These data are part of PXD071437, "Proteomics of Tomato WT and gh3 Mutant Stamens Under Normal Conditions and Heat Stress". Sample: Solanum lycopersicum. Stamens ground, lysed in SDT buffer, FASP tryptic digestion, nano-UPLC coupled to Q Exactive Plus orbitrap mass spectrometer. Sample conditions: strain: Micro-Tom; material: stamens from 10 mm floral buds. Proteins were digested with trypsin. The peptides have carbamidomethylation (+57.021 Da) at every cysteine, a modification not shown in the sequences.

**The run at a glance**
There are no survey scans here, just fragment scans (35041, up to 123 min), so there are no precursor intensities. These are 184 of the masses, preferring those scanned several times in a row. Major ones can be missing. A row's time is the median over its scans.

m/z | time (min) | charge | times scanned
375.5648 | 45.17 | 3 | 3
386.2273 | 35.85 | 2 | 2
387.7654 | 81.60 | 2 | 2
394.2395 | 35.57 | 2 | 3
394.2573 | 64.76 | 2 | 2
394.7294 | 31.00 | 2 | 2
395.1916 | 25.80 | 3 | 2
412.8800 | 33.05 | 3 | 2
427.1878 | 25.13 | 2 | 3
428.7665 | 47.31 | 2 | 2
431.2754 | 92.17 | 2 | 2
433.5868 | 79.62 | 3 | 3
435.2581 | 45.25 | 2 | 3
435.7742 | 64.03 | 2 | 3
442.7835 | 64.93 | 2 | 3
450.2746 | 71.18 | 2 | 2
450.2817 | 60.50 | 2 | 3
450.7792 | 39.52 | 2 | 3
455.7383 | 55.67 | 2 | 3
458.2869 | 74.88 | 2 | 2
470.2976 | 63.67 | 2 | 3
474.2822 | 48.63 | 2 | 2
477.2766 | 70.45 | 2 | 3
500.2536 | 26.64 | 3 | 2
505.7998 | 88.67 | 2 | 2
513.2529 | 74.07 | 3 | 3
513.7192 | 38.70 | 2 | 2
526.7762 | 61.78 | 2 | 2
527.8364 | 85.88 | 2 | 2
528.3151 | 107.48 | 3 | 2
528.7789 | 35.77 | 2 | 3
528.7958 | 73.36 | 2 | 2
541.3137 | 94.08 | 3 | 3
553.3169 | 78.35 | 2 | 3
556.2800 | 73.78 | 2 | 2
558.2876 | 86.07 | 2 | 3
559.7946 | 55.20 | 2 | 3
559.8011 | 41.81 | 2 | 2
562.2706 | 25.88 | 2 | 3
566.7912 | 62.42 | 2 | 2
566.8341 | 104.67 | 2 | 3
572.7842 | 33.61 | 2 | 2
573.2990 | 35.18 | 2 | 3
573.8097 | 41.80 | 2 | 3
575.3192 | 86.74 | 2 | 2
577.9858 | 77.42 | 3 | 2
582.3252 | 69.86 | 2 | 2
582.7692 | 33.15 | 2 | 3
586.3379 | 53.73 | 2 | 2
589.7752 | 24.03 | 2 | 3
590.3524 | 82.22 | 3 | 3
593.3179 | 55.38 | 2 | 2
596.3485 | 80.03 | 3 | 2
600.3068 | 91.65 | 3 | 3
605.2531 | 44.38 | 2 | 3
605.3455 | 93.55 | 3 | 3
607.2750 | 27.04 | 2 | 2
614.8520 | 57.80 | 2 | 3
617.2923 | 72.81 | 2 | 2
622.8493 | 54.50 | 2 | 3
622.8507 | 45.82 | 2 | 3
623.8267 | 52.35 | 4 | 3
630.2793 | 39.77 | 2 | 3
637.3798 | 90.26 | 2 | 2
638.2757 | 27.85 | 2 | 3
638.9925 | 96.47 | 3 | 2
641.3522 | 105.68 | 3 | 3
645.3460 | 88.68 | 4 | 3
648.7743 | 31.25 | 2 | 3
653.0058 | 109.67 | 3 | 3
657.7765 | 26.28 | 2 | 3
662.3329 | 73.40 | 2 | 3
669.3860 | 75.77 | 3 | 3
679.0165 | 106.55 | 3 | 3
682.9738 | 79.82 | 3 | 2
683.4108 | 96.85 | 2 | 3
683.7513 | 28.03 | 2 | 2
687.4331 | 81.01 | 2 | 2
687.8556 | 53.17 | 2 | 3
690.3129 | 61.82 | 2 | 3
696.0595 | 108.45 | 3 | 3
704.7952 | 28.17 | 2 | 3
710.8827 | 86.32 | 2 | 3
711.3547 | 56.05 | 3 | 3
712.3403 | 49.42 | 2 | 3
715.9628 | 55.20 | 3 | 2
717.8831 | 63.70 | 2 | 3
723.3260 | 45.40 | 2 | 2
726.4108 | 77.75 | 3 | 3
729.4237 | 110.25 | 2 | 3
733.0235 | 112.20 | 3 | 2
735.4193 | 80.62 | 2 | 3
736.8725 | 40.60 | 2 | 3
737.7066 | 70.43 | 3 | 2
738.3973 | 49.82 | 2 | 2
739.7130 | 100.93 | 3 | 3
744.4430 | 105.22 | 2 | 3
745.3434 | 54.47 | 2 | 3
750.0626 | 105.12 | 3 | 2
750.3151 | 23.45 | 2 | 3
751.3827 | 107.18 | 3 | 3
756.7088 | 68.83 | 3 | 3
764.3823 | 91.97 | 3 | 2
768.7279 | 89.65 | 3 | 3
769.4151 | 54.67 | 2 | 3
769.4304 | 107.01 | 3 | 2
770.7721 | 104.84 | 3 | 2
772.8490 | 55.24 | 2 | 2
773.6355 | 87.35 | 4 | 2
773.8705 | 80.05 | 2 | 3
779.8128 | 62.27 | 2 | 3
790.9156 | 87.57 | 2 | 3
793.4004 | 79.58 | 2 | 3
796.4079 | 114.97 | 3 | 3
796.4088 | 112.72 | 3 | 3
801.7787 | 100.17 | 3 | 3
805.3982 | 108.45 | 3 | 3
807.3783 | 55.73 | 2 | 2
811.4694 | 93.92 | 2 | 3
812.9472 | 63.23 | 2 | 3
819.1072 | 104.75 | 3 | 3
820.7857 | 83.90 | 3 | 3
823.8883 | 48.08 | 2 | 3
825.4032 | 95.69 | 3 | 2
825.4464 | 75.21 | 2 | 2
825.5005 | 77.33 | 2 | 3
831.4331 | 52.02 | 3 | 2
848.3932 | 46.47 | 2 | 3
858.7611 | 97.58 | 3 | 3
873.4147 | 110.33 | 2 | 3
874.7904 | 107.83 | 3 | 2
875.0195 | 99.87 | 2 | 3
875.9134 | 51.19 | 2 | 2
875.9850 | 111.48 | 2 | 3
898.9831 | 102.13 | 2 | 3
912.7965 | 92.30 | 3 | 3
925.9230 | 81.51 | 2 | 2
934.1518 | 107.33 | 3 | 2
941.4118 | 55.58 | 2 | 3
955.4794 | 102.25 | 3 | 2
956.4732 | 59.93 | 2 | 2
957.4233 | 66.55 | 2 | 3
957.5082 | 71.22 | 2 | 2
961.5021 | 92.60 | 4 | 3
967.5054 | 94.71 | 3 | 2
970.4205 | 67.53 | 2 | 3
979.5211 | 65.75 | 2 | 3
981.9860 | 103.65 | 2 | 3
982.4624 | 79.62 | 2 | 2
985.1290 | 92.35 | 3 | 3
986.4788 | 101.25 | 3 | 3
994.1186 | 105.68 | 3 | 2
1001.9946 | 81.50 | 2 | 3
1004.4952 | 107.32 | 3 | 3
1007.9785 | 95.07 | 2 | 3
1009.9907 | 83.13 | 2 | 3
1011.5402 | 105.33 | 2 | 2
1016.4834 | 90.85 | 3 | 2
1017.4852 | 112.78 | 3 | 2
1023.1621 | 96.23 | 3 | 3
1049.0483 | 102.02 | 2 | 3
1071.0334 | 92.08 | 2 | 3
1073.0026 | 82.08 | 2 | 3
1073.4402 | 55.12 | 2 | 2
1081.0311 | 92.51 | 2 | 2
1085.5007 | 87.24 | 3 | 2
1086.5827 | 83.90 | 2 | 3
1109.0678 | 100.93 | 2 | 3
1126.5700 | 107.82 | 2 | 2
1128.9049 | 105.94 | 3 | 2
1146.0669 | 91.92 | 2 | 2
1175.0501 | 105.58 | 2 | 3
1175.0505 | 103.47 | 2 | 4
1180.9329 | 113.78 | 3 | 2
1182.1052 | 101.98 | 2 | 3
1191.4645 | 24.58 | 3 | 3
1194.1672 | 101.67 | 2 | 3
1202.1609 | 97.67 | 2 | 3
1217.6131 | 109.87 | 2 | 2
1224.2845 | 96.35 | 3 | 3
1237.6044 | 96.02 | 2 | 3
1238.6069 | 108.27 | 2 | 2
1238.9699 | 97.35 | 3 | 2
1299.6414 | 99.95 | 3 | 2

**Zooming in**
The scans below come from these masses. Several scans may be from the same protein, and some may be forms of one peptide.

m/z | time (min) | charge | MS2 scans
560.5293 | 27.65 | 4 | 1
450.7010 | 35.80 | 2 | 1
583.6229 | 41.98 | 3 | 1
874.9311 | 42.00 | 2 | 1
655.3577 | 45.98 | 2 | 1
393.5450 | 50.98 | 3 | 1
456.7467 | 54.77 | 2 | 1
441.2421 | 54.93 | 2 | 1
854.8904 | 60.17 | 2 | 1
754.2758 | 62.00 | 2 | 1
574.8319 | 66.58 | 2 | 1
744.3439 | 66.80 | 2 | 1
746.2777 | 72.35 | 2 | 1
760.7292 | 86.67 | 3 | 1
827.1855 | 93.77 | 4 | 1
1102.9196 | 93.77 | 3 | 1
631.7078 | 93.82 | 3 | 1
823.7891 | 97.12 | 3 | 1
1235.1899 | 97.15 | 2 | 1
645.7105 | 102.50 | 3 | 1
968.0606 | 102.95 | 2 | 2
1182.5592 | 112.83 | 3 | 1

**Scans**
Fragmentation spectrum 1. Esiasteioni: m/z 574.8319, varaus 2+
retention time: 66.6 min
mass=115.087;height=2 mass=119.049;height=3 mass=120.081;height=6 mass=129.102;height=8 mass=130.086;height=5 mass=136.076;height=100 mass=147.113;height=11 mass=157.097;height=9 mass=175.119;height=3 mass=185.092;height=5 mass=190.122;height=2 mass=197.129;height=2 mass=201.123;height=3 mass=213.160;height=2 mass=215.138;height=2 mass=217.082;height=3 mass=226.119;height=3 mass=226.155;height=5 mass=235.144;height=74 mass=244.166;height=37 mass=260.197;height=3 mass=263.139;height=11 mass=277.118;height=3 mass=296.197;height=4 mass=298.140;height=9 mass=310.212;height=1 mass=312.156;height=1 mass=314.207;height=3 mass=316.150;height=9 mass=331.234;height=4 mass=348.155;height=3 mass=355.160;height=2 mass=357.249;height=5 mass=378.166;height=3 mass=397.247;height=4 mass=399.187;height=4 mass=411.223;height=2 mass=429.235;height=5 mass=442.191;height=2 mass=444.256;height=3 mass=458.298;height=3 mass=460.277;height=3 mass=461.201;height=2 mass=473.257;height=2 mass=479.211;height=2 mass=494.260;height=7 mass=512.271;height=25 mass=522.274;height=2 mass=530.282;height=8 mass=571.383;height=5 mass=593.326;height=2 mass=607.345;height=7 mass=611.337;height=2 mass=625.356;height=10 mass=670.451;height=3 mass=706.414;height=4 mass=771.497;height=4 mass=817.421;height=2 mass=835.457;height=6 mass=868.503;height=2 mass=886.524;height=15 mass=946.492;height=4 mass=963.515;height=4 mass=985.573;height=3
Matched peaks: {"y1+": 147.113, "y2+": 244.166, "y3+": 357.249, "y4+": 458.298, "y5+": 571.383, "y6+": 670.451, "y7+": 771.497, "y8+": 886.524, "b2+": 263.139, "b3+": 378.166, "b4+": 479.211, "y1-H2O+": 129.102, "y1-NH3+": 130.086, "y2-H2O+": 226.155, "b4-H2O+": 461.201, "a2+": 235.144, "int(LT-H2O)": 197.129, "int(TV)": 201.123, "int(VL)": 213.160, "int(LT)": 215.138, "int(DT)": 217.082, "int(TVL-H2O)": 296.197, "int(VDT-H2O)": 298.140, "int(TVL)": 314.207, "int(VDT)": 316.150, "int(DTVL)": 429.235, "imm Y": 136.076}
Proposed peptide: YVDTVLTIPK (0.99)

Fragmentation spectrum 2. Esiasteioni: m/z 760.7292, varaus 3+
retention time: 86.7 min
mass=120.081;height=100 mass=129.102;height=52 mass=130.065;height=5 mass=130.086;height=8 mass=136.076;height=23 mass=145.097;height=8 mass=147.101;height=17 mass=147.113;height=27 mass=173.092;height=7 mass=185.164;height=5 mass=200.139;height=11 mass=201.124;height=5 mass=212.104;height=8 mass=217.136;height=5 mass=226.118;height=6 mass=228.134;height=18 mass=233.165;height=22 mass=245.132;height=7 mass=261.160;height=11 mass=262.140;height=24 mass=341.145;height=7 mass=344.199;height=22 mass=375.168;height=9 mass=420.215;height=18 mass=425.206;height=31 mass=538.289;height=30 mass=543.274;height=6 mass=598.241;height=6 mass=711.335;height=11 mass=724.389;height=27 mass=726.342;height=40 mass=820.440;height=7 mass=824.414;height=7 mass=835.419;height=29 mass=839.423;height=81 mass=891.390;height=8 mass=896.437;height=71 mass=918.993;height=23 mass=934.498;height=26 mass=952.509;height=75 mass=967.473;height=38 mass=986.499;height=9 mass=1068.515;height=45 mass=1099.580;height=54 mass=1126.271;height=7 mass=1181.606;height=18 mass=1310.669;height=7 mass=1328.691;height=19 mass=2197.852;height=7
Matched peaks: {"y1+": 147.113, "y2+": 262.140, "y3+": 425.206, "y4+": 538.289, "y6+": 724.389, "y8+": 896.437, "y9+": 967.473, "y10+": 1068.515, "y11+": 1181.606, "b7+": 726.342, "b8+": 839.423, "b8++": 420.215, "b9+": 952.509, "b10+": 1099.580, "y1-H2O+": 129.102, "y1-NH3+": 130.086, "y12-H2O+": 1310.669, "b9-H2O+": 934.498, "int(TA-CO)": 145.097, "int(TA)": 173.092, "int(IF-CO)": 233.165, "int(IF)": 261.160, "imm F": 120.081, "imm Y": 136.076}
Proposed peptide: KPAEDGQLIFLTAGDSVLYDK (0.98)

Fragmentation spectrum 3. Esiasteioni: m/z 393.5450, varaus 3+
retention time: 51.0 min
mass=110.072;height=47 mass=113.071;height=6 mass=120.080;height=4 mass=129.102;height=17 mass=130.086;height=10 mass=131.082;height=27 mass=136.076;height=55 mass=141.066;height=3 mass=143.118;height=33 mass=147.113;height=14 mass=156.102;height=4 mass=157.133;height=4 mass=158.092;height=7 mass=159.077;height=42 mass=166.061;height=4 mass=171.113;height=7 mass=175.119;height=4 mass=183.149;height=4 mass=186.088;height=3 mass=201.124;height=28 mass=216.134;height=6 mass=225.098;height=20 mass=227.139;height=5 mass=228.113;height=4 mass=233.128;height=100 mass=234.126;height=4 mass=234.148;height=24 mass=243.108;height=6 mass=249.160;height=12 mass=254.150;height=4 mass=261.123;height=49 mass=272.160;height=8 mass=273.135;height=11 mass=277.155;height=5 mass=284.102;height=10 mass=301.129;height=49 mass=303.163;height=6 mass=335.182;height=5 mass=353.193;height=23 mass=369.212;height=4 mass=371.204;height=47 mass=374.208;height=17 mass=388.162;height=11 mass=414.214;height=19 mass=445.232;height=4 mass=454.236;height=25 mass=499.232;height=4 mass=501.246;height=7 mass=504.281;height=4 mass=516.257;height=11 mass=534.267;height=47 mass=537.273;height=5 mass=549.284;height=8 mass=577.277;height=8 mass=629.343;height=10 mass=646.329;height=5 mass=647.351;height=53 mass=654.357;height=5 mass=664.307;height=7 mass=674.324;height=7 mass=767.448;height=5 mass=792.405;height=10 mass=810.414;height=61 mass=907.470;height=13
Matched peaks: {"y1+": 147.113, "y2+": 234.148, "y3+": 371.204, "y4+": 534.267, "y5+": 647.351, "y6+": 810.414, "y7+": 907.470, "y7++": 454.236, "y7+++": 303.163, "b2+": 159.077, "b3+": 272.160, "b4+": 369.212, "y1-H2O+": 129.102, "y1-NH3+": 130.086, "y2-H2O+": 216.134, "y3-H2O+": 353.193, "y4-H2O+": 516.257, "y5-H2O+": 629.343, "y6-H2O+": 792.405, "y7-H2O++": 445.232, "b2-H2O+": 141.066, "b3-H2O+": 254.150, "a2+": 131.082, "int(GL-CO)": 143.118, "int(GL)": 171.113, "int(HS)": 225.098, "int(PY-CO)": 233.128, "int(YI-CO)": 249.160, "int(PY)": 261.123, "int(YH-CO)": 273.135, "int(YI)": 277.155, "int(YH)": 301.129, "int(LPY)": 374.208, "int(YHS)": 388.162, "int(IYH)": 414.214, "int(IYHS)": 501.246, "int(PYIY)": 537.273, "int(YIYH)": 577.277, "imm H": 110.072, "imm Y": 136.076}
Proposed peptide: TGLPYIYHSK (0.99)

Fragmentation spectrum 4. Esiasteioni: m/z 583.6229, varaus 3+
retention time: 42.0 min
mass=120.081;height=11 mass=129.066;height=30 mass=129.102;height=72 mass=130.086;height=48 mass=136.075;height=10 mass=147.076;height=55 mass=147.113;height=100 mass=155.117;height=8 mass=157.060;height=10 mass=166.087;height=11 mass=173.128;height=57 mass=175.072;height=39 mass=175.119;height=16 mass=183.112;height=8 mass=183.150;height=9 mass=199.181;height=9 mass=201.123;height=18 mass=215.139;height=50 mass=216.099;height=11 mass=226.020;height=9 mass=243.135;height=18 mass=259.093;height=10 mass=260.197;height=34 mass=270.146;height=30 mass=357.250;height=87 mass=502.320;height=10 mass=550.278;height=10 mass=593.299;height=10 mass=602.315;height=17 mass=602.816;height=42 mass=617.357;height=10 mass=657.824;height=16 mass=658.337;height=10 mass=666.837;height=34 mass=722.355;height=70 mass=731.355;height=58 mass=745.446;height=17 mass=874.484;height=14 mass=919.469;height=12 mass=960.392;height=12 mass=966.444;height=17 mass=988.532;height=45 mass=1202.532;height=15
Matched peaks: {"y1+": 147.113, "y2+": 260.197, "y4+": 502.320, "y5+": 617.357, "y6+": 745.446, "y7+": 874.484, "y8+": 988.532, "y10++": 602.315, "y11++": 666.837, "y12++": 731.355, "b2+": 175.072, "y1-H2O+": 129.102, "y1-NH3+": 130.086, "y12-H2O++": 722.355, "b2-H2O+": 157.060, "b3-H2O+": 270.146, "a2+": 147.076, "int(SI-CO)": 173.128, "int(SI-H2O)": 183.112, "int(SI)": 201.123, "int(IE-CO)": 215.139, "int(SQ)": 216.099, "int(IE)": 243.135, "int(EE)": 259.093}
Proposed peptide: SSIEESQNEKDELLK (0.99)

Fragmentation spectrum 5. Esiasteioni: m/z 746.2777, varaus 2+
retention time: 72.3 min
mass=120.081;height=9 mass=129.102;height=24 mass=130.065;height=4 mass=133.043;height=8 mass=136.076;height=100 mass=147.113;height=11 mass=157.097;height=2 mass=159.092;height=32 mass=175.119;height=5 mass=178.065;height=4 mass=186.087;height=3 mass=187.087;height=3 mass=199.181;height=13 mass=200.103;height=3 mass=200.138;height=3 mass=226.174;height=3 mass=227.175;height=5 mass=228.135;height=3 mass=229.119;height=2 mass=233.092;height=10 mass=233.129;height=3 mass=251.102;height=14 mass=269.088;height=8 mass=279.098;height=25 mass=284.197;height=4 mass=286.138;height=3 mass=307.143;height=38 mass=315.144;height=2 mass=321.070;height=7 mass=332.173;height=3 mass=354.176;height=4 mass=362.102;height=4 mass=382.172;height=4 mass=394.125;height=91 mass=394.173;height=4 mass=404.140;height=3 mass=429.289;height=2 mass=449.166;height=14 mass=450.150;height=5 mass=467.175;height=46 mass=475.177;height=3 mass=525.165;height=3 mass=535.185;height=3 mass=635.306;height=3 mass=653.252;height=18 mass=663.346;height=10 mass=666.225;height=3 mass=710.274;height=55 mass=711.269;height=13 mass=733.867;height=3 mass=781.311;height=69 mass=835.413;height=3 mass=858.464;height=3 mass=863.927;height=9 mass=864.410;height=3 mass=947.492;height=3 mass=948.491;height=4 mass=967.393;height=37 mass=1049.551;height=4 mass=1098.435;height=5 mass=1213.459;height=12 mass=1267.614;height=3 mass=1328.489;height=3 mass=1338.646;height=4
Matched peaks: {"y1+": 147.113, "y2+": 307.143, "y3+": 467.175, "y4+": 653.252, "y5+": 710.274, "y6+": 781.311, "y7+": 967.393, "y8+": 1098.435, "y9+": 1213.459, "y10+": 1328.489, "b2+": 279.098, "b3+": 394.125, "b4+": 525.165, "y1-H2O+": 129.102, "y3-H2O+": 449.166, "y3-NH3+": 450.150, "a2+": 251.102, "int(WAG)": 315.144, "int(CC)": 321.070, "int(DDM)": 362.102, "int(GWC)": 404.140, "int(AGWC)": 475.177, "imm C(cam)": 133.043, "imm Y": 136.076, "imm W": 159.092}
Proposed peptide: YDDMWAGWCCK (0.99)
Likely also present: IIGVEPYGAASMTLSLHEGHR (3+, m/z 746.72): y1+ 175.119, b2+ 227.175, b3+ 284.197, y7+ 835.413, y9+ 1049.551, y11+ 1267.614

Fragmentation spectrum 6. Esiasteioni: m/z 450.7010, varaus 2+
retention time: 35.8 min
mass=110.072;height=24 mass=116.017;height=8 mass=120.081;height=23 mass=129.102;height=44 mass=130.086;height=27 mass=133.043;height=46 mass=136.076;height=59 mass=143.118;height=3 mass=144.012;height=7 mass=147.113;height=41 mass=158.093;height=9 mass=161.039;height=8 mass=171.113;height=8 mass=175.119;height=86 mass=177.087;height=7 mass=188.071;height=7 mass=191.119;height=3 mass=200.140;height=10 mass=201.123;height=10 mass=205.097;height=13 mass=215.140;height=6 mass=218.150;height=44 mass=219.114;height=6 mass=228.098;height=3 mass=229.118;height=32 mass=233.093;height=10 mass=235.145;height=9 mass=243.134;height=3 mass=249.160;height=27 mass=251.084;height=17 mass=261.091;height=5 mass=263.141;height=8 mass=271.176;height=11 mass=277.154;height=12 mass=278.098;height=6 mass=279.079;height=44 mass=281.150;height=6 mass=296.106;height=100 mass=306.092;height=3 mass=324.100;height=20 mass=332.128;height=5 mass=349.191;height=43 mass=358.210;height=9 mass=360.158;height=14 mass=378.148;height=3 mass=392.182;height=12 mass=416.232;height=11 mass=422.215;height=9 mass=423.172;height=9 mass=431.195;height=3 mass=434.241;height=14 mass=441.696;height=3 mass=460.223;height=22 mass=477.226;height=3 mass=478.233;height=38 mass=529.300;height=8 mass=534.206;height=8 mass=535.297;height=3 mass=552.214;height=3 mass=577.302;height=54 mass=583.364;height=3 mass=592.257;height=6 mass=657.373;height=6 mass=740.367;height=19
Matched peaks: {"y1+": 147.113, "y2+": 218.150, "y3+": 349.191, "y4+": 478.233, "y5+": 577.302, "y6+": 740.367, "b2+": 324.100, "b3+": 423.172, "b4+": 552.214, "y1-H2O+": 129.102, "y1-NH3+": 130.086, "y2-H2O+": 200.140, "y2-NH3+": 201.123, "y4-H2O+": 460.223, "b2-H2O+": 306.092, "b4-H2O+": 534.206, "a1+": 133.043, "a2+": 296.106, "precursor-H2O++": 441.696, "int(VE)": 229.118, "int(YV-CO)": 235.145, "int(EM)": 261.091, "int(YV)": 263.141, "int(EMA)": 332.128, "int(VEM)": 360.158, "int(YVE)": 392.182, "int(VEMA)": 431.195, "imm Y": 136.076}
Proposed peptide: CYVEMAK (0.99)

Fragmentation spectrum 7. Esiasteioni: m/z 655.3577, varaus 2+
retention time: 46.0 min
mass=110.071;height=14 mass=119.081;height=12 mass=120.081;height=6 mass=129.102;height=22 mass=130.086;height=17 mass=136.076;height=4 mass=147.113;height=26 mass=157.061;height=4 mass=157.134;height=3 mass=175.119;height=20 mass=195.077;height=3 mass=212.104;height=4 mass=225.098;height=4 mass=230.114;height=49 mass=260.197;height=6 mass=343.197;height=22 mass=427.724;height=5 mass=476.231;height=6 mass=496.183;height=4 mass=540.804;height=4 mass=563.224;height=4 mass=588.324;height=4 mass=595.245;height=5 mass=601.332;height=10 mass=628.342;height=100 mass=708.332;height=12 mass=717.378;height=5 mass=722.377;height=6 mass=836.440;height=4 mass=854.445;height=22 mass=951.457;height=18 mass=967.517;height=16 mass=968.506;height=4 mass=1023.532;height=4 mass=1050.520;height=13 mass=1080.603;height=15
Matched peaks: {"y1+": 147.113, "y2+": 260.197, "y5+": 588.324, "y6+": 717.378, "y7+": 854.445, "y7++": 427.724, "y8+": 967.517, "y9+": 1080.603, "y9++": 540.804, "b2+": 230.114, "b3+": 343.197, "b6+": 722.377, "b7+": 836.440, "b8+": 951.457, "b8++": 476.231, "b9+": 1050.520, "y1-H2O+": 129.102, "y1-NH3+": 130.086, "b2-H2O+": 212.104, "imm H": 110.071}
Proposed peptide: TQLLHENDVIK (0.99)

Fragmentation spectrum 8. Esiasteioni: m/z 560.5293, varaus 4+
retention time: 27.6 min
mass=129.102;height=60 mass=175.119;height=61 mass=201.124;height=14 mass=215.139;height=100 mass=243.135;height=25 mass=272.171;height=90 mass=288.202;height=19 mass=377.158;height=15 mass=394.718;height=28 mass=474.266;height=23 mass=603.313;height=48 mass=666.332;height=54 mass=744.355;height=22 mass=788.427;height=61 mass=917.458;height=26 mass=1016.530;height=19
Matched peaks: {"y1+": 175.119, "y2+": 288.202, "y4+": 474.266, "y5+": 603.313, "y7+": 788.427, "y7++": 394.718, "y8+": 917.458, "y9+": 1016.530, "y18+++": 666.332, "b2+": 243.135, "a2+": 215.139}
Proposed peptide: LEASGNHQKEEVEGKEGEIR (0.90)

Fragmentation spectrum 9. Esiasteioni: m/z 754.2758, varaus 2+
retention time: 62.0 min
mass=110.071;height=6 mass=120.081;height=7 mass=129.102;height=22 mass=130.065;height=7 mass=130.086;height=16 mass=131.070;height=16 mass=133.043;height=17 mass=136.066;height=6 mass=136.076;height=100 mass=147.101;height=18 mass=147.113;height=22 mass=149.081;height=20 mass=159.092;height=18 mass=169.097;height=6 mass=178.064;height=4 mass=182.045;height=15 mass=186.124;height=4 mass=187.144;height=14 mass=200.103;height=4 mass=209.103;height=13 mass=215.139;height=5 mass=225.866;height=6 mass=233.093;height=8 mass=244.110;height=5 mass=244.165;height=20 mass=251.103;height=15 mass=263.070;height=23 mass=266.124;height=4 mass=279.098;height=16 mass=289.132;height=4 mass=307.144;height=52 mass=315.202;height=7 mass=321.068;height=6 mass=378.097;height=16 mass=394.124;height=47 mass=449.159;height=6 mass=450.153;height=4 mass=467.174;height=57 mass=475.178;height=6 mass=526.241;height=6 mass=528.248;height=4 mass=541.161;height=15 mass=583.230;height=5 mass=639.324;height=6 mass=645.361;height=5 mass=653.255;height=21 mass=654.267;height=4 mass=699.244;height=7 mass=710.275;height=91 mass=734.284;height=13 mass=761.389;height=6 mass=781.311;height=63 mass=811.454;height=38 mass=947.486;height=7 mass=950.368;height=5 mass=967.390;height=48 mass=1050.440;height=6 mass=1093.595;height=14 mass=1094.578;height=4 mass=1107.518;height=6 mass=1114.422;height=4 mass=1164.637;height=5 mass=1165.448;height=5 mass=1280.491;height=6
Compared with scan 5, this peptide measures about 16.00 Da heavier. Shared peaks include that scan's b3+, y1+, y2+, y3+, y4+, y5+, y6+ and y7+. Shifted by that mass: scan 5's b4+ to 541.161, y8+ to 1114.422.
Matched peaks: {"y1+": 147.113, "y2+": 307.144, "y3+": 467.174, "y4+": 653.255, "y5+": 710.275, "y6+": 781.311, "y7+": 967.390, "y8+": 1114.422, "b2+": 279.098, "b3+": 394.124, "b4+": 541.161, "y1-H2O+": 129.102, "y1-NH3+": 130.086, "y2-H2O+": 289.132, "y7-NH3+": 950.368, "y9-CH4SO+": 1165.448, "a2+": 251.103, "int(GW)": 244.110, "int(DM[Oxidation])": 263.070, "int(CC)": 321.068, "int(DDM[Oxidation])": 378.097, "int(AGWC)": 475.178, "imm C(cam)": 133.043, "imm Y": 136.076, "imm W": 159.092}
Proposed peptide: YDDM[Oxidation]WAGWCCK (0.99)
Likely also present: AHGPYINGQNVCSVDMSLAPK (3+, m/z 753.36): b2+ 209.103, y2+ 244.165, b3+ 266.124, y3+ 315.202, b5+ 526.241, b6+ 639.324, y7+ 761.389, y9+ 947.486, y10+ 1107.518

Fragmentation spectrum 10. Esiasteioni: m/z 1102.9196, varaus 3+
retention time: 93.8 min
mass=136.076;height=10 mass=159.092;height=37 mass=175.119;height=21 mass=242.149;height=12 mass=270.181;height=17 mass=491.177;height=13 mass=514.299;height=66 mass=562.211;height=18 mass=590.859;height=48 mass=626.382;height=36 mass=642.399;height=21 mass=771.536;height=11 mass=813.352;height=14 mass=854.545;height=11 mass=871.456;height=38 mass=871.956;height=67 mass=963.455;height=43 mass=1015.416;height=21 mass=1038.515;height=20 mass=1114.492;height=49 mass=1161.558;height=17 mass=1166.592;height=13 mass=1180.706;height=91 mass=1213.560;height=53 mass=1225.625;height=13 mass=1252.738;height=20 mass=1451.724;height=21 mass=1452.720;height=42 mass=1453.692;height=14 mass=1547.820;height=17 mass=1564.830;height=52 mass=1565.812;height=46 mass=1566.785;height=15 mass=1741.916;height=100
Matched peaks: {"y1+": 175.119, "y4+": 514.299, "y5+": 642.399, "y7+": 854.545, "y10+": 1180.706, "y10++": 590.859, "y11++": 626.382, "y15+": 1741.916, "y15++": 871.456, "b11+": 1038.515, "b14+": 1451.724, "b15+": 1564.830, "int(QL)": 242.149, "int(PDYD)": 491.177, "int(PDYDA)": 562.211, "imm Y": 136.076, "imm W": 159.092, "y15++ isotope": 871.956, "b14+ isotope": 1452.720}
Proposed peptide: EGVSTAVSHGLWLNIPDYDAPTQLVKPLER at M+1 (0.85)

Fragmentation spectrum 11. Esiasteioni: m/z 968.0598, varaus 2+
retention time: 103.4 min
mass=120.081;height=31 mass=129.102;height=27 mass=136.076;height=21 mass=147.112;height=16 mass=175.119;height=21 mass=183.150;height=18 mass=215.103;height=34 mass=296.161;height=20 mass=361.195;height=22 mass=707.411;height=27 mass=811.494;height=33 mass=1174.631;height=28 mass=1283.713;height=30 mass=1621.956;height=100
Matched peaks: {"y1+": 175.119, "y11+": 1283.713, "y14+": 1621.956, "b2+": 215.103, "b3-H2O+": 296.161}
Proposed peptide: [Acetyl]-ATVPLKDELDIVIPTIR (0.90)

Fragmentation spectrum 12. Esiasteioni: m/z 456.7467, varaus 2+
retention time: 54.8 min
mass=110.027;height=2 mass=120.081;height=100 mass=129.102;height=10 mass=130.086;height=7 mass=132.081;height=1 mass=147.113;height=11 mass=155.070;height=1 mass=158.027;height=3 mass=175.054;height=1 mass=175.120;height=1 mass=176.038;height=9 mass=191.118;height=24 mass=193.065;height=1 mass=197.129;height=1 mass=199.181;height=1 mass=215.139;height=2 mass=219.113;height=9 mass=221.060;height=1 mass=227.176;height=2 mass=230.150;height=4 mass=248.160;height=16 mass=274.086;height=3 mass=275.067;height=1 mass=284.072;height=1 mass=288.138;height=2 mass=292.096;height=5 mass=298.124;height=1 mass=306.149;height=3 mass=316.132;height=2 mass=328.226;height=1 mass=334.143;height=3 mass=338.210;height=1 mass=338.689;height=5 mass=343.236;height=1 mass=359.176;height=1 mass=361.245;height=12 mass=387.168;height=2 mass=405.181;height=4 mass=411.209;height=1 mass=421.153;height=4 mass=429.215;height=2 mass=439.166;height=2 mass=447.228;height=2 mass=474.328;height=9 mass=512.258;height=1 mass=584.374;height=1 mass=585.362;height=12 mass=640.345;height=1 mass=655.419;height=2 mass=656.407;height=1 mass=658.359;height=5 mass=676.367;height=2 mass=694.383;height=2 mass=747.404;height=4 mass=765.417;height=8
Matched peaks: {"y1+": 147.113, "y6+": 694.383, "y7+": 765.417, "b2+": 219.113, "y1-H2O+": 129.102, "y1-NH3+": 130.086, "y6-H2O+": 676.367, "y6-H2O++": 338.689, "y7-H2O+": 747.404, "a2+": 191.118, "int(TTM-H2O)": 316.132, "int(TTM)": 334.143, "int(TTMI)": 447.228, "imm F": 120.081}
Proposed peptide: FATTTMIK (0.40)

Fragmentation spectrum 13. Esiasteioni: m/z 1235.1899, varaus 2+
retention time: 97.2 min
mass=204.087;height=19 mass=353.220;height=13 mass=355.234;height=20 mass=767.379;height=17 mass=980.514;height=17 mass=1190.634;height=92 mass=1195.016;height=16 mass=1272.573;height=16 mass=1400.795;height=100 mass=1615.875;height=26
Matched peaks: {"y6+": 767.379, "y9+": 980.514, "y11+": 1190.634, "y13+": 1400.795, "y15+": 1615.875, "b4+": 355.234, "int(PIAA)": 353.220}
Proposed peptide: LALGLAESVSQPIPIAAATNELYK (0.90)

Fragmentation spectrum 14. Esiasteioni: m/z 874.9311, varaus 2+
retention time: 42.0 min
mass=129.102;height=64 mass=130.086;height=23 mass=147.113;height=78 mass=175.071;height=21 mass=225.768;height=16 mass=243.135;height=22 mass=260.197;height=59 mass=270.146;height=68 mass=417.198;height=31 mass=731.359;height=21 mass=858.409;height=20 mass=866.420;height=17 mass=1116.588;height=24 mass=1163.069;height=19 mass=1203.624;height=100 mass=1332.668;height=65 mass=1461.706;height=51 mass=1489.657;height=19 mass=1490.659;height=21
The same neutral mass as scan 4, at another charge and at about the same time. Recurring here: that scan's b2+, y1+, y2+ and y12++.
Matched peaks: {"y1+": 147.113, "y2+": 260.197, "y9+": 1116.588, "y10+": 1203.624, "y11+": 1332.668, "y12+": 1461.706, "y12++": 731.359, "b2+": 175.071, "b4+": 417.198, "b13+": 1489.657, "y1-H2O+": 129.102, "y1-NH3+": 130.086, "b3-H2O+": 270.146, "precursor-NH3++": 866.420, "int(IE)": 243.135, "b13+ isotope": 1490.659}
Proposed peptide: SSIEESQNEKDELLK (0.99)

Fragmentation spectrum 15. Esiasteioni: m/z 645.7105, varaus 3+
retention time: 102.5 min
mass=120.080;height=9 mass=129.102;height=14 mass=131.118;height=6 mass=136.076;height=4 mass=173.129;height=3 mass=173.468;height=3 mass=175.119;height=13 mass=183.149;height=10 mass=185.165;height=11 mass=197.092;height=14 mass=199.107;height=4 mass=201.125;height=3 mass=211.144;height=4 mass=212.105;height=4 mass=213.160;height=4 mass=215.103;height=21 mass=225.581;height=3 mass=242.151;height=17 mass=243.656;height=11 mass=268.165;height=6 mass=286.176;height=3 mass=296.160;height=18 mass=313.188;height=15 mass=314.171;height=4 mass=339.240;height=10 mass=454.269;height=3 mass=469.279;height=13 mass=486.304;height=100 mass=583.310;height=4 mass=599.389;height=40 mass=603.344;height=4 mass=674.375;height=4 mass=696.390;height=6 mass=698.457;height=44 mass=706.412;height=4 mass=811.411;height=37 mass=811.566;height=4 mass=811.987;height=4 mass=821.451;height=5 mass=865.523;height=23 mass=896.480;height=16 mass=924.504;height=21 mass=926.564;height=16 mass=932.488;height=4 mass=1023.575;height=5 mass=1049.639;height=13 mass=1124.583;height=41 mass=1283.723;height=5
The same neutral mass as scan 11, in a different charge state. Shared peaks include scan 11's b2+, y1+ and y11+.
Matched peaks: {"y1+": 175.119, "y4+": 486.304, "y4++": 243.656, "y5+": 599.389, "y6+": 698.457, "y8+": 926.564, "y11+": 1283.723, "y12++": 706.412, "b2+": 215.103, "b3+": 314.171, "b8+": 896.480, "b10+": 1124.583, "y4-NH3+": 469.279, "b2-H2O+": 197.092, "b3-H2O+": 296.160, "a3+": 286.176, "int(TV-CO)": 173.129, "int(PL-CO)": 183.149, "int(IV-CO)": 185.165, "int(PT)": 199.107, "int(TV)": 201.125, "int(PL)": 211.144, "int(IV)": 213.160, "int(PLK)": 339.240, "int(PLKD)": 454.269, "int(PLKDE)": 583.310, "int(PLKDEL)": 696.390}
Proposed peptide: [Acetyl]-ATVPLKDELDIVIPTIR (0.99)

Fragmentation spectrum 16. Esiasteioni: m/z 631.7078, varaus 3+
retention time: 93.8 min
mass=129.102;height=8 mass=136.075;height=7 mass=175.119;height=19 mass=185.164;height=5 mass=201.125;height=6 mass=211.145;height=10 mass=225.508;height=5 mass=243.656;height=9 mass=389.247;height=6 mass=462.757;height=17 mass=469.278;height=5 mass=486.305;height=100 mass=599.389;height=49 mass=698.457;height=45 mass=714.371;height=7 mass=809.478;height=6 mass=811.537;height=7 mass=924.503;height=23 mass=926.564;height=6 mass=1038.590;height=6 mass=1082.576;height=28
Matched peaks: {"y1+": 175.119, "y3+": 389.247, "y4+": 486.305, "y4++": 243.656, "y5+": 599.389, "y6+": 698.457, "y7+": 811.537, "y8+": 926.564, "b10+": 1082.576, "y4-NH3+": 469.278, "int(PL)": 211.145}
Proposed peptide: ASPLLKDELDIVIPTIR (0.85)

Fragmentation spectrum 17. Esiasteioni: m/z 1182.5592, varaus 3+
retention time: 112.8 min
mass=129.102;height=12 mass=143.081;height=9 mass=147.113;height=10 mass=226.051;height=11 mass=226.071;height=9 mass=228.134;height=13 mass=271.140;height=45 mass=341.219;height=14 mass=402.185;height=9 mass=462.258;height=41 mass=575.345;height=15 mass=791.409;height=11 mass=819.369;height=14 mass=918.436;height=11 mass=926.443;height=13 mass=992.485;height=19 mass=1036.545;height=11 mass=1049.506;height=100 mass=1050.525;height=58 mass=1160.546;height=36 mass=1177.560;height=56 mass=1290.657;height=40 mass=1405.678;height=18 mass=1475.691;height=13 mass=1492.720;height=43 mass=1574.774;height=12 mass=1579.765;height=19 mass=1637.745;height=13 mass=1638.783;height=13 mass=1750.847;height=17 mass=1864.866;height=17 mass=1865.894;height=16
Matched peaks: {"y1+": 147.113, "y4+": 462.258, "y5+": 575.345, "y7+": 791.409, "y9+": 992.485, "y10+": 1049.506, "y11+": 1177.560, "y12+": 1290.657, "y13+": 1405.678, "y14+": 1492.720, "b2+": 143.081, "b3+": 271.140, "b4+": 402.185, "b15+": 1637.745, "b15++": 819.369, "b16+": 1750.847, "b17++": 926.443, "y1-H2O+": 129.102, "y11-NH3+": 1160.546, "y14-NH3+": 1475.691}
Proposed peptide: AAQMEGEVSQLQHDLITAMSDIQGSNSELSEVK (0.99)

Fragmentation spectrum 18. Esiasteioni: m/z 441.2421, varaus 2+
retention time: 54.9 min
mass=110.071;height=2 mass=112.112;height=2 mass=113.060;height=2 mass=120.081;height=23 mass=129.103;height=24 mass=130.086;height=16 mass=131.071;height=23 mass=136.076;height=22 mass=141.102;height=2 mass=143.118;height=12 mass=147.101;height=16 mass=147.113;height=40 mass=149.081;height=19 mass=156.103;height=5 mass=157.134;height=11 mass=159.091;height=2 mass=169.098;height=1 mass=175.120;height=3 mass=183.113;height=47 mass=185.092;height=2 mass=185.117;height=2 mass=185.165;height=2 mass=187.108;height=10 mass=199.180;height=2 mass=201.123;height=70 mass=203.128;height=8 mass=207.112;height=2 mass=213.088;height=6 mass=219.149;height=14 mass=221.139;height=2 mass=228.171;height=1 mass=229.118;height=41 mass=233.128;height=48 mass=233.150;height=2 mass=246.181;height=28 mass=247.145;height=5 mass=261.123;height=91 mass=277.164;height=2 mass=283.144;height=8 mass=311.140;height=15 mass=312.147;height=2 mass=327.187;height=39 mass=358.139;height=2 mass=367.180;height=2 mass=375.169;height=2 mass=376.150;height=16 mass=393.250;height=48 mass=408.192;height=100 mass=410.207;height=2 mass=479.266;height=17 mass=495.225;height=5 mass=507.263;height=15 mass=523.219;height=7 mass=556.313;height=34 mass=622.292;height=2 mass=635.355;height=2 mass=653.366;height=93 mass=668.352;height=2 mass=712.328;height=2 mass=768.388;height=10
Matched peaks: {"y1+": 147.113, "y2+": 246.181, "y3+": 393.250, "y4+": 556.313, "y5+": 653.366, "y5++": 327.187, "y6+": 768.388, "b2+": 229.118, "y1-H2O+": 129.103, "y1-NH3+": 130.086, "y2-H2O+": 228.171, "a2+": 201.123, "int(DP-CO)": 185.092, "int(DP)": 213.088, "int(FV-CO)": 219.149, "int(PY-CO)": 233.128, "int(FV)": 247.145, "int(PY)": 261.123, "int(YF-CO)": 283.144, "int(YF)": 311.140, "int(DPY)": 376.150, "int(PYF)": 408.192, "int(YFV)": 410.207, "int(PYFV)": 507.263, "int(DPYF)": 523.219, "imm F": 120.081, "imm Y": 136.076}
Proposed peptide: IDPYFVK (0.99)

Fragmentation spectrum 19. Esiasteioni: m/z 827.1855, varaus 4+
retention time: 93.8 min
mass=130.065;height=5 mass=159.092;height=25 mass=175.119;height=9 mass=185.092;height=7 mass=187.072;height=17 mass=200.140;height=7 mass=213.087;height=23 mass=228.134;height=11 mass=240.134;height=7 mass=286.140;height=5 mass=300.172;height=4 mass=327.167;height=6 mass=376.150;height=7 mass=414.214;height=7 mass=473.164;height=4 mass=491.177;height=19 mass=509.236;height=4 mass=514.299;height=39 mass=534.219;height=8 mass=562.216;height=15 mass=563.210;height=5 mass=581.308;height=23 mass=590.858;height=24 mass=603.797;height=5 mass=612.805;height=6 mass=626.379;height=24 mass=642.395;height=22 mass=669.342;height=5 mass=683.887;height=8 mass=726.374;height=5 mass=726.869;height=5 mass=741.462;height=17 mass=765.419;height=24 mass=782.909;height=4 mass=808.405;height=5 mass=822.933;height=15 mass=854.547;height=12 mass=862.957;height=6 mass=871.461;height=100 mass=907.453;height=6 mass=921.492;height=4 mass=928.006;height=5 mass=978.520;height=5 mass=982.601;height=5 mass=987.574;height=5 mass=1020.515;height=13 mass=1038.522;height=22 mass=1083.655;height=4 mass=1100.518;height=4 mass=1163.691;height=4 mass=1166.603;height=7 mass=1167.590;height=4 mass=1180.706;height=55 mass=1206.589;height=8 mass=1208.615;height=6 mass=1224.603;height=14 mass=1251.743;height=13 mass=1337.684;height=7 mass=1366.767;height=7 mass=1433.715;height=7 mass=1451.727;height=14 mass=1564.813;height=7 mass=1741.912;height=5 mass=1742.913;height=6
Matched peaks: {"y1+": 175.119, "y4+": 514.299, "y5+": 642.395, "y6+": 741.462, "y7+": 854.547, "y8+": 982.601, "y9+": 1083.655, "y10+": 1180.706, "y10++": 590.858, "y11+": 1251.743, "y11++": 626.379, "y12+": 1366.767, "y12++": 683.887, "y13++": 765.419, "y14++": 822.933, "y15+": 1741.912, "y15++": 871.461, "y15+++": 581.308, "y16++": 928.006, "y26+++": 978.520, "b2+": 187.072, "b3+": 286.140, "b11+": 1038.522, "b12+": 1224.603, "b12++": 612.805, "b13+": 1337.684, "b13++": 669.342, "b14+": 1451.727, "b14++": 726.374, "b15+": 1564.813, "b15++": 782.909, "b11-H2O+": 1020.515, "b12-H2O+": 1206.589, "b12-H2O++": 603.797, "b14-H2O+": 1433.715, "int(PD-CO)": 185.092, "int(LN-CO)": 200.140, "int(PD)": 213.087, "int(LN)": 228.134, "int(LW)": 300.172, "int(PTQ)": 327.167, "int(PDY)": 376.150, "int(WLN)": 414.214, "int(PDYD)": 491.177, "int(PDYDA)": 562.216, "imm W": 159.092, "b14++ isotope": 726.869, "y15+ isotope": 1742.913}
Proposed peptide: EGVSTAVSHGLWLNIPDYDAPTQLVKPLER (0.99)

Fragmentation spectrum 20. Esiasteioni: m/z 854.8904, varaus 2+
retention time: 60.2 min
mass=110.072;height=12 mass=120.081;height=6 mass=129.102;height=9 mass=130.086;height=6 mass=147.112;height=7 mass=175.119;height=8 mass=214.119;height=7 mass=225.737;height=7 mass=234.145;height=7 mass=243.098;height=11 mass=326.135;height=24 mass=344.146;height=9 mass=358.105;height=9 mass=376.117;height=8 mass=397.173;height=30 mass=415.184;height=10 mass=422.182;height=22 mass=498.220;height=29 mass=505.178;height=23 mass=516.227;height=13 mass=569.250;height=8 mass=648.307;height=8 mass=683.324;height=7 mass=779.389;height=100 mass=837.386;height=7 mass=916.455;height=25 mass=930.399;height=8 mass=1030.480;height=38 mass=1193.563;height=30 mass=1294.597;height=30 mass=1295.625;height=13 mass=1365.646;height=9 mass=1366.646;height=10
Matched peaks: {"y1+": 175.119, "y3+": 422.182, "y4+": 569.250, "y6+": 779.389, "y7+": 916.455, "y8+": 1030.480, "y9+": 1193.563, "y10+": 1294.597, "y11+": 1365.646, "y11++": 683.324, "b2+": 243.098, "b3+": 344.146, "b4+": 415.184, "b5+": 516.227, "b8+": 930.399, "b3-H2O+": 326.135, "b4-H2O+": 397.173, "b5-H2O+": 498.220, "imm H": 110.072, "imm F": 120.081, "y11+ isotope": 1366.646}
Proposed peptide: [Acetyl]-AETATYNHPLFSCR (0.99)

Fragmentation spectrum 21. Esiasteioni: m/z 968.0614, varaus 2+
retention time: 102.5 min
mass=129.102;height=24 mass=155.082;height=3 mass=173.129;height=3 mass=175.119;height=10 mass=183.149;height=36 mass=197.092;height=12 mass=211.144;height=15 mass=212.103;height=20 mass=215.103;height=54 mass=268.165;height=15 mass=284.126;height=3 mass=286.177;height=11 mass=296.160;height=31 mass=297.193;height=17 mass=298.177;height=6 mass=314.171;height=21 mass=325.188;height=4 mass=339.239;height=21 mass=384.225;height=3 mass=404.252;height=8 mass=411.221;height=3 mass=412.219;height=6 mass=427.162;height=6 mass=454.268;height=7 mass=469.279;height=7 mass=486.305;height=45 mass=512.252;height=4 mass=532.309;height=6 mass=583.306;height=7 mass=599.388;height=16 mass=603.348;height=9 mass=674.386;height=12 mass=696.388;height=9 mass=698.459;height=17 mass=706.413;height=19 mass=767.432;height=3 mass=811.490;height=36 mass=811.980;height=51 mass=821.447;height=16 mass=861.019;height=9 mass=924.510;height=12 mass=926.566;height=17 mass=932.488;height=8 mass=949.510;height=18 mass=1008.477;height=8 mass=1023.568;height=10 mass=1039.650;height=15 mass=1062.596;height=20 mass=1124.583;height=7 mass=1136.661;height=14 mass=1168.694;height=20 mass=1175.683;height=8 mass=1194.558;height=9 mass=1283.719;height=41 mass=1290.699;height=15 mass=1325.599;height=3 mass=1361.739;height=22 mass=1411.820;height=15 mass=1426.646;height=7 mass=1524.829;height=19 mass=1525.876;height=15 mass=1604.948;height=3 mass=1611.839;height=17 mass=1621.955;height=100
Same neutral mass as scan 15, in a different charge state and at about the same time. The peaks in common include scan 15's b10+, y1+, y4+, y5+, y6+, y8+, y11+ and y12++.
Matched peaks: {"y1+": 175.119, "y4+": 486.305, "y5+": 599.388, "y6+": 698.459, "y8+": 926.566, "y9+": 1039.650, "y10+": 1168.694, "y11+": 1283.719, "y12+": 1411.820, "y12++": 706.413, "y14+": 1621.955, "y14++": 811.490, "y15++": 861.019, "b2+": 215.103, "b3+": 314.171, "b4+": 411.221, "b7+": 767.432, "b10+": 1124.583, "y4-NH3+": 469.279, "b2-H2O+": 197.092, "b3-H2O+": 296.160, "a3+": 286.177, "int(PL-CO)": 183.149, "int(PL)": 211.144, "int(TVP)": 298.177, "int(PLK)": 339.239, "int(PLKD)": 454.268, "int(PLKDE)": 583.306, "int(PLKDEL)": 696.388}
Proposed peptide: [Acetyl]-ATVPLKDELDIVIPTIR (0.99)
Likely also present: GGPISYADLIQFAAQSAVK (2+, m/z 968.51): b3+ 212.103, b4+ 325.188, y4+ 404.252, b5+ 412.219, y5+ 532.309, y6+ 603.348, y7+ 674.386, y8+ 821.447, y9+ 949.510, y10+ 1062.596, y11+ 1175.683, y12+ 1290.699, y13+ 1361.739, y15+ 1611.839

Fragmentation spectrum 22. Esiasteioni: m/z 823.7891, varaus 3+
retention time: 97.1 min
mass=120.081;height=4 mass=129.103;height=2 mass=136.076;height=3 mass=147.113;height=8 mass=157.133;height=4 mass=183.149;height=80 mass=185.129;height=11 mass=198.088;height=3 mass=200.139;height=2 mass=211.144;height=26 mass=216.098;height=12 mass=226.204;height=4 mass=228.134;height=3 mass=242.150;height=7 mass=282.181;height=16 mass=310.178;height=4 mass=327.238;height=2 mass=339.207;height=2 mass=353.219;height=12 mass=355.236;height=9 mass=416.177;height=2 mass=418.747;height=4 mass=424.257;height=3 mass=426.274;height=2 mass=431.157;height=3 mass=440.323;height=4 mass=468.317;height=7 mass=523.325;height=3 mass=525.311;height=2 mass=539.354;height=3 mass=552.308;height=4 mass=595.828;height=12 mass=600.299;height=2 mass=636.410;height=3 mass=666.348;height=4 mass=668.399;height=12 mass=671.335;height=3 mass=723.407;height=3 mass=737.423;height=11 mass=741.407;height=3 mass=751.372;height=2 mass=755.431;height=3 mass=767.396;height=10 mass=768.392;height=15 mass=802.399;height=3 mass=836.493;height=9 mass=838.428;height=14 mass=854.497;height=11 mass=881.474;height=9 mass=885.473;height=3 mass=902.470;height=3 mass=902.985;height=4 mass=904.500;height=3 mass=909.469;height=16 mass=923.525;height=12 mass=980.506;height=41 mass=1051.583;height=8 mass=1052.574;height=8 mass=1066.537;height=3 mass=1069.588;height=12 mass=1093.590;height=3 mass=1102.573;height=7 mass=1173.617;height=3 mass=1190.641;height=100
Same neutral mass as scan 13, at another charge and at about the same time. Recurring here: that scan's b4+, y6+, y9+ and y11+.
Matched peaks: {"y1+": 147.113, "y2+": 310.178, "y4+": 552.308, "y5+": 666.348, "y6+": 767.396, "y7+": 838.428, "y8+": 909.469, "y9+": 980.506, "y10+": 1093.590, "y11+": 1190.641, "y11++": 595.828, "b2+": 185.129, "b4+": 355.236, "b5+": 468.317, "b6+": 539.354, "b7+": 668.399, "b8+": 755.431, "b9+": 854.497, "b11+": 1069.588, "y1-H2O+": 129.103, "y11-NH3+": 1173.617, "b8-H2O+": 737.423, "b9-H2O+": 836.493, "b10-H2O+": 923.525, "b11-H2O+": 1051.583, "b11-NH3+": 1052.574, "a2+": 157.133, "a4+": 327.238, "a5+": 440.323, "int(PI-CO)": 183.149, "int(SQ-H2O)": 198.088, "int(PI)": 211.144, "int(SQ)": 216.098, "int(ALG)": 242.150, "int(PIA)": 282.181, "int(PIAA)": 353.219, "int(ATNE)": 416.177, "int(PIAAA)": 424.257, "imm Y": 136.076}
Proposed peptide: LALGLAESVSQPIPIAAATNELYK (0.99)

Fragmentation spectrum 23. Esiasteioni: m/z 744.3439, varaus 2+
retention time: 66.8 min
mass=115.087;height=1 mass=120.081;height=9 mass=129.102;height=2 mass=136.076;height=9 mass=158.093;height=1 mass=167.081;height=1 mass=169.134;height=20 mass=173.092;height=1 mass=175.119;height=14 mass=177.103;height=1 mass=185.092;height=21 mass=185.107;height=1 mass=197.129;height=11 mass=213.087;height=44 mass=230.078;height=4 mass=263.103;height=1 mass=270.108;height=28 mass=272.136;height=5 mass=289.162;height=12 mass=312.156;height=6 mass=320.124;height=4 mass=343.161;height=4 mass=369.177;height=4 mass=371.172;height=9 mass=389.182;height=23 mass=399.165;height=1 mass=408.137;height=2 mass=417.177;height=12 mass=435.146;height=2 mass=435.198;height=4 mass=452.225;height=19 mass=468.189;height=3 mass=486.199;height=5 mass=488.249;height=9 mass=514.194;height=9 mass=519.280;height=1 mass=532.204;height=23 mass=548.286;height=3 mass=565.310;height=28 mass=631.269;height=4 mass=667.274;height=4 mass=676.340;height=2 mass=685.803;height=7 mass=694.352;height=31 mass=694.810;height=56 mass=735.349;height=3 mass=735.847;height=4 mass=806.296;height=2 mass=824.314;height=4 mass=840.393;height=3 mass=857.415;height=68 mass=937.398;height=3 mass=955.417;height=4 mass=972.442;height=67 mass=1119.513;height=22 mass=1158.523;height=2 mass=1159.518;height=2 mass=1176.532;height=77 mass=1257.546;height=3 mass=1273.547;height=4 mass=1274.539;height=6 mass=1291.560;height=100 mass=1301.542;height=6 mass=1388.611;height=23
Matched peaks: {"y1+": 175.119, "y2+": 289.162, "y3+": 452.225, "y4+": 565.310, "y5+": 694.352, "y6+": 857.415, "y7+": 972.442, "y8+": 1119.513, "y9+": 1176.532, "y10+": 1291.560, "y11+": 1388.611, "y11++": 694.810, "b2+": 197.129, "b3+": 312.156, "b4+": 369.177, "b6+": 631.269, "y1-NH3+": 158.093, "y2-NH3+": 272.136, "y3-NH3+": 435.198, "y4-NH3+": 548.286, "y5-H2O+": 676.340, "y6-NH3+": 840.393, "y7-NH3+": 955.417, "y9-H2O+": 1158.523, "y10-H2O+": 1273.547, "y10-NH3+": 1274.539, "y11-H2O++": 685.803, "a2+": 169.134, "int(PD-CO)": 185.092, "int(PD)": 213.087, "int(FD)": 263.103, "int(PDG)": 270.108, "int(DGF)": 320.124, "int(DYE)": 408.137, "int(PDGF)": 417.177, "int(PDGFD)": 532.204, "imm F": 120.081, "imm Y": 136.076, "y9-H2O+ isotope": 1159.518}
Proposed peptide: VPDGFDYELYNR (0.99)

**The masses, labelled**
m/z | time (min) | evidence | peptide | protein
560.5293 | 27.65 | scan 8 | LEASGNHQKEEVEGKEGEIR | Uncharacterized protein (A0A3Q7IA95)
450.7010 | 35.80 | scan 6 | CYVEMAK | UDP-arabinopyranose mutase (A0A3Q7FB27)
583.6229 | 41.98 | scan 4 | SSIEESQNEKDELLK | Uncharacterized protein (A0A3Q7IA95)
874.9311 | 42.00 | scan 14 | SSIEESQNEKDELLK | Uncharacterized protein (A0A3Q7IA95)
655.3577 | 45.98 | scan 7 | TQLLHENDVIK | Uncharacterized protein (A0A3Q7IA95)
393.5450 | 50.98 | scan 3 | TGLPYIYHSK | UDP-arabinopyranose mutase (A0A3Q7FB27)
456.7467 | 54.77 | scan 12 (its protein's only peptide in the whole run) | FATTTMIK (only a guess) | Uncharacterized protein (A0A3Q7IQU8), if the peptide is right (rests on one peptide)
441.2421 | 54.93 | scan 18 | IDPYFVK | UDP-arabinopyranose mutase (A0A3Q7FB27)
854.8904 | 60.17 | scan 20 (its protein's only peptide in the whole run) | [Acetyl]-AETATYNHPLFSCR | Protein yippee-like (A0A3Q7FMS2) (rests on one peptide)
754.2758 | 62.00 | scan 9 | YDDM[Oxidation]WAGWCCK | UDP-arabinopyranose mutase (A0A3Q7FB27)
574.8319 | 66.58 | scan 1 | YVDTVLTIPK | UDP-arabinopyranose mutase (A0A3Q7FB27)
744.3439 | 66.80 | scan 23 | VPDGFDYELYNR | UDP-arabinopyranose mutase (A0A3Q7FB27)
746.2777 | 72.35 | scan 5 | YDDMWAGWCCK | UDP-arabinopyranose mutase (A0A3Q7FB27)
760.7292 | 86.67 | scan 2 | KPAEDGQLIFLTAGDSVLYDK | RRM domain-containing protein (A0A3Q7FVU7)
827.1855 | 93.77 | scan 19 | EGVSTAVSHGLWLNIPDYDAPTQLVKPLER | UDP-arabinopyranose mutase (A0A3Q7FB27)
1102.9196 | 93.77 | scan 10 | EGVSTAVSHGLWLNIPDYDAPTQLVKPLER at M+1 | UDP-arabinopyranose mutase (A0A3Q7FB27)
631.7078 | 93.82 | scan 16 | ASPLLKDELDIVIPTIR | -
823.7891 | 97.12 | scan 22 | LALGLAESVSQPIPIAAATNELYK | RRM domain-containing protein (A0A3Q7FVU7)
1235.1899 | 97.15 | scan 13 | LALGLAESVSQPIPIAAATNELYK | RRM domain-containing protein (A0A3Q7FVU7)
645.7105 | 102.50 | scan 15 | [Acetyl]-ATVPLKDELDIVIPTIR | UDP-arabinopyranose mutase (A0A3Q7FB27)
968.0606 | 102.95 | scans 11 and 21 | [Acetyl]-ATVPLKDELDIVIPTIR | UDP-arabinopyranose mutase (A0A3Q7FB27)
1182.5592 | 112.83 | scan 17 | AAQMEGEVSQLQHDLITAMSDIQGSNSELSEVK | Uncharacterized protein (A0A3Q7IA95)

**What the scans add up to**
- Scans 1, 3, 5, 6, 9, 10, 11, 15, 18, 19, 21 and 23: 8 peptides of UDP-arabinopyranose mutase (LOC101251942, A0A3Q7FB27). These scans cover residues 2-18, 49-60, 154-183, 187-196, 232-242, 254-263, 303-309 and 318-324 of its 352 residues.
- Scans 2, 13 and 22: 2 peptides of RRM domain-containing protein (A0A3Q7FVU7). These scans cover residues 448-468 and 565-588 of its 613 residues.
- Scans 4, 7, 8, 14 and 17: 4 peptides of Uncharacterized protein (A0A3Q7IA95). These scans cover residues 46-56, 64-78, 97-129 and 163-182 of its 314 residues.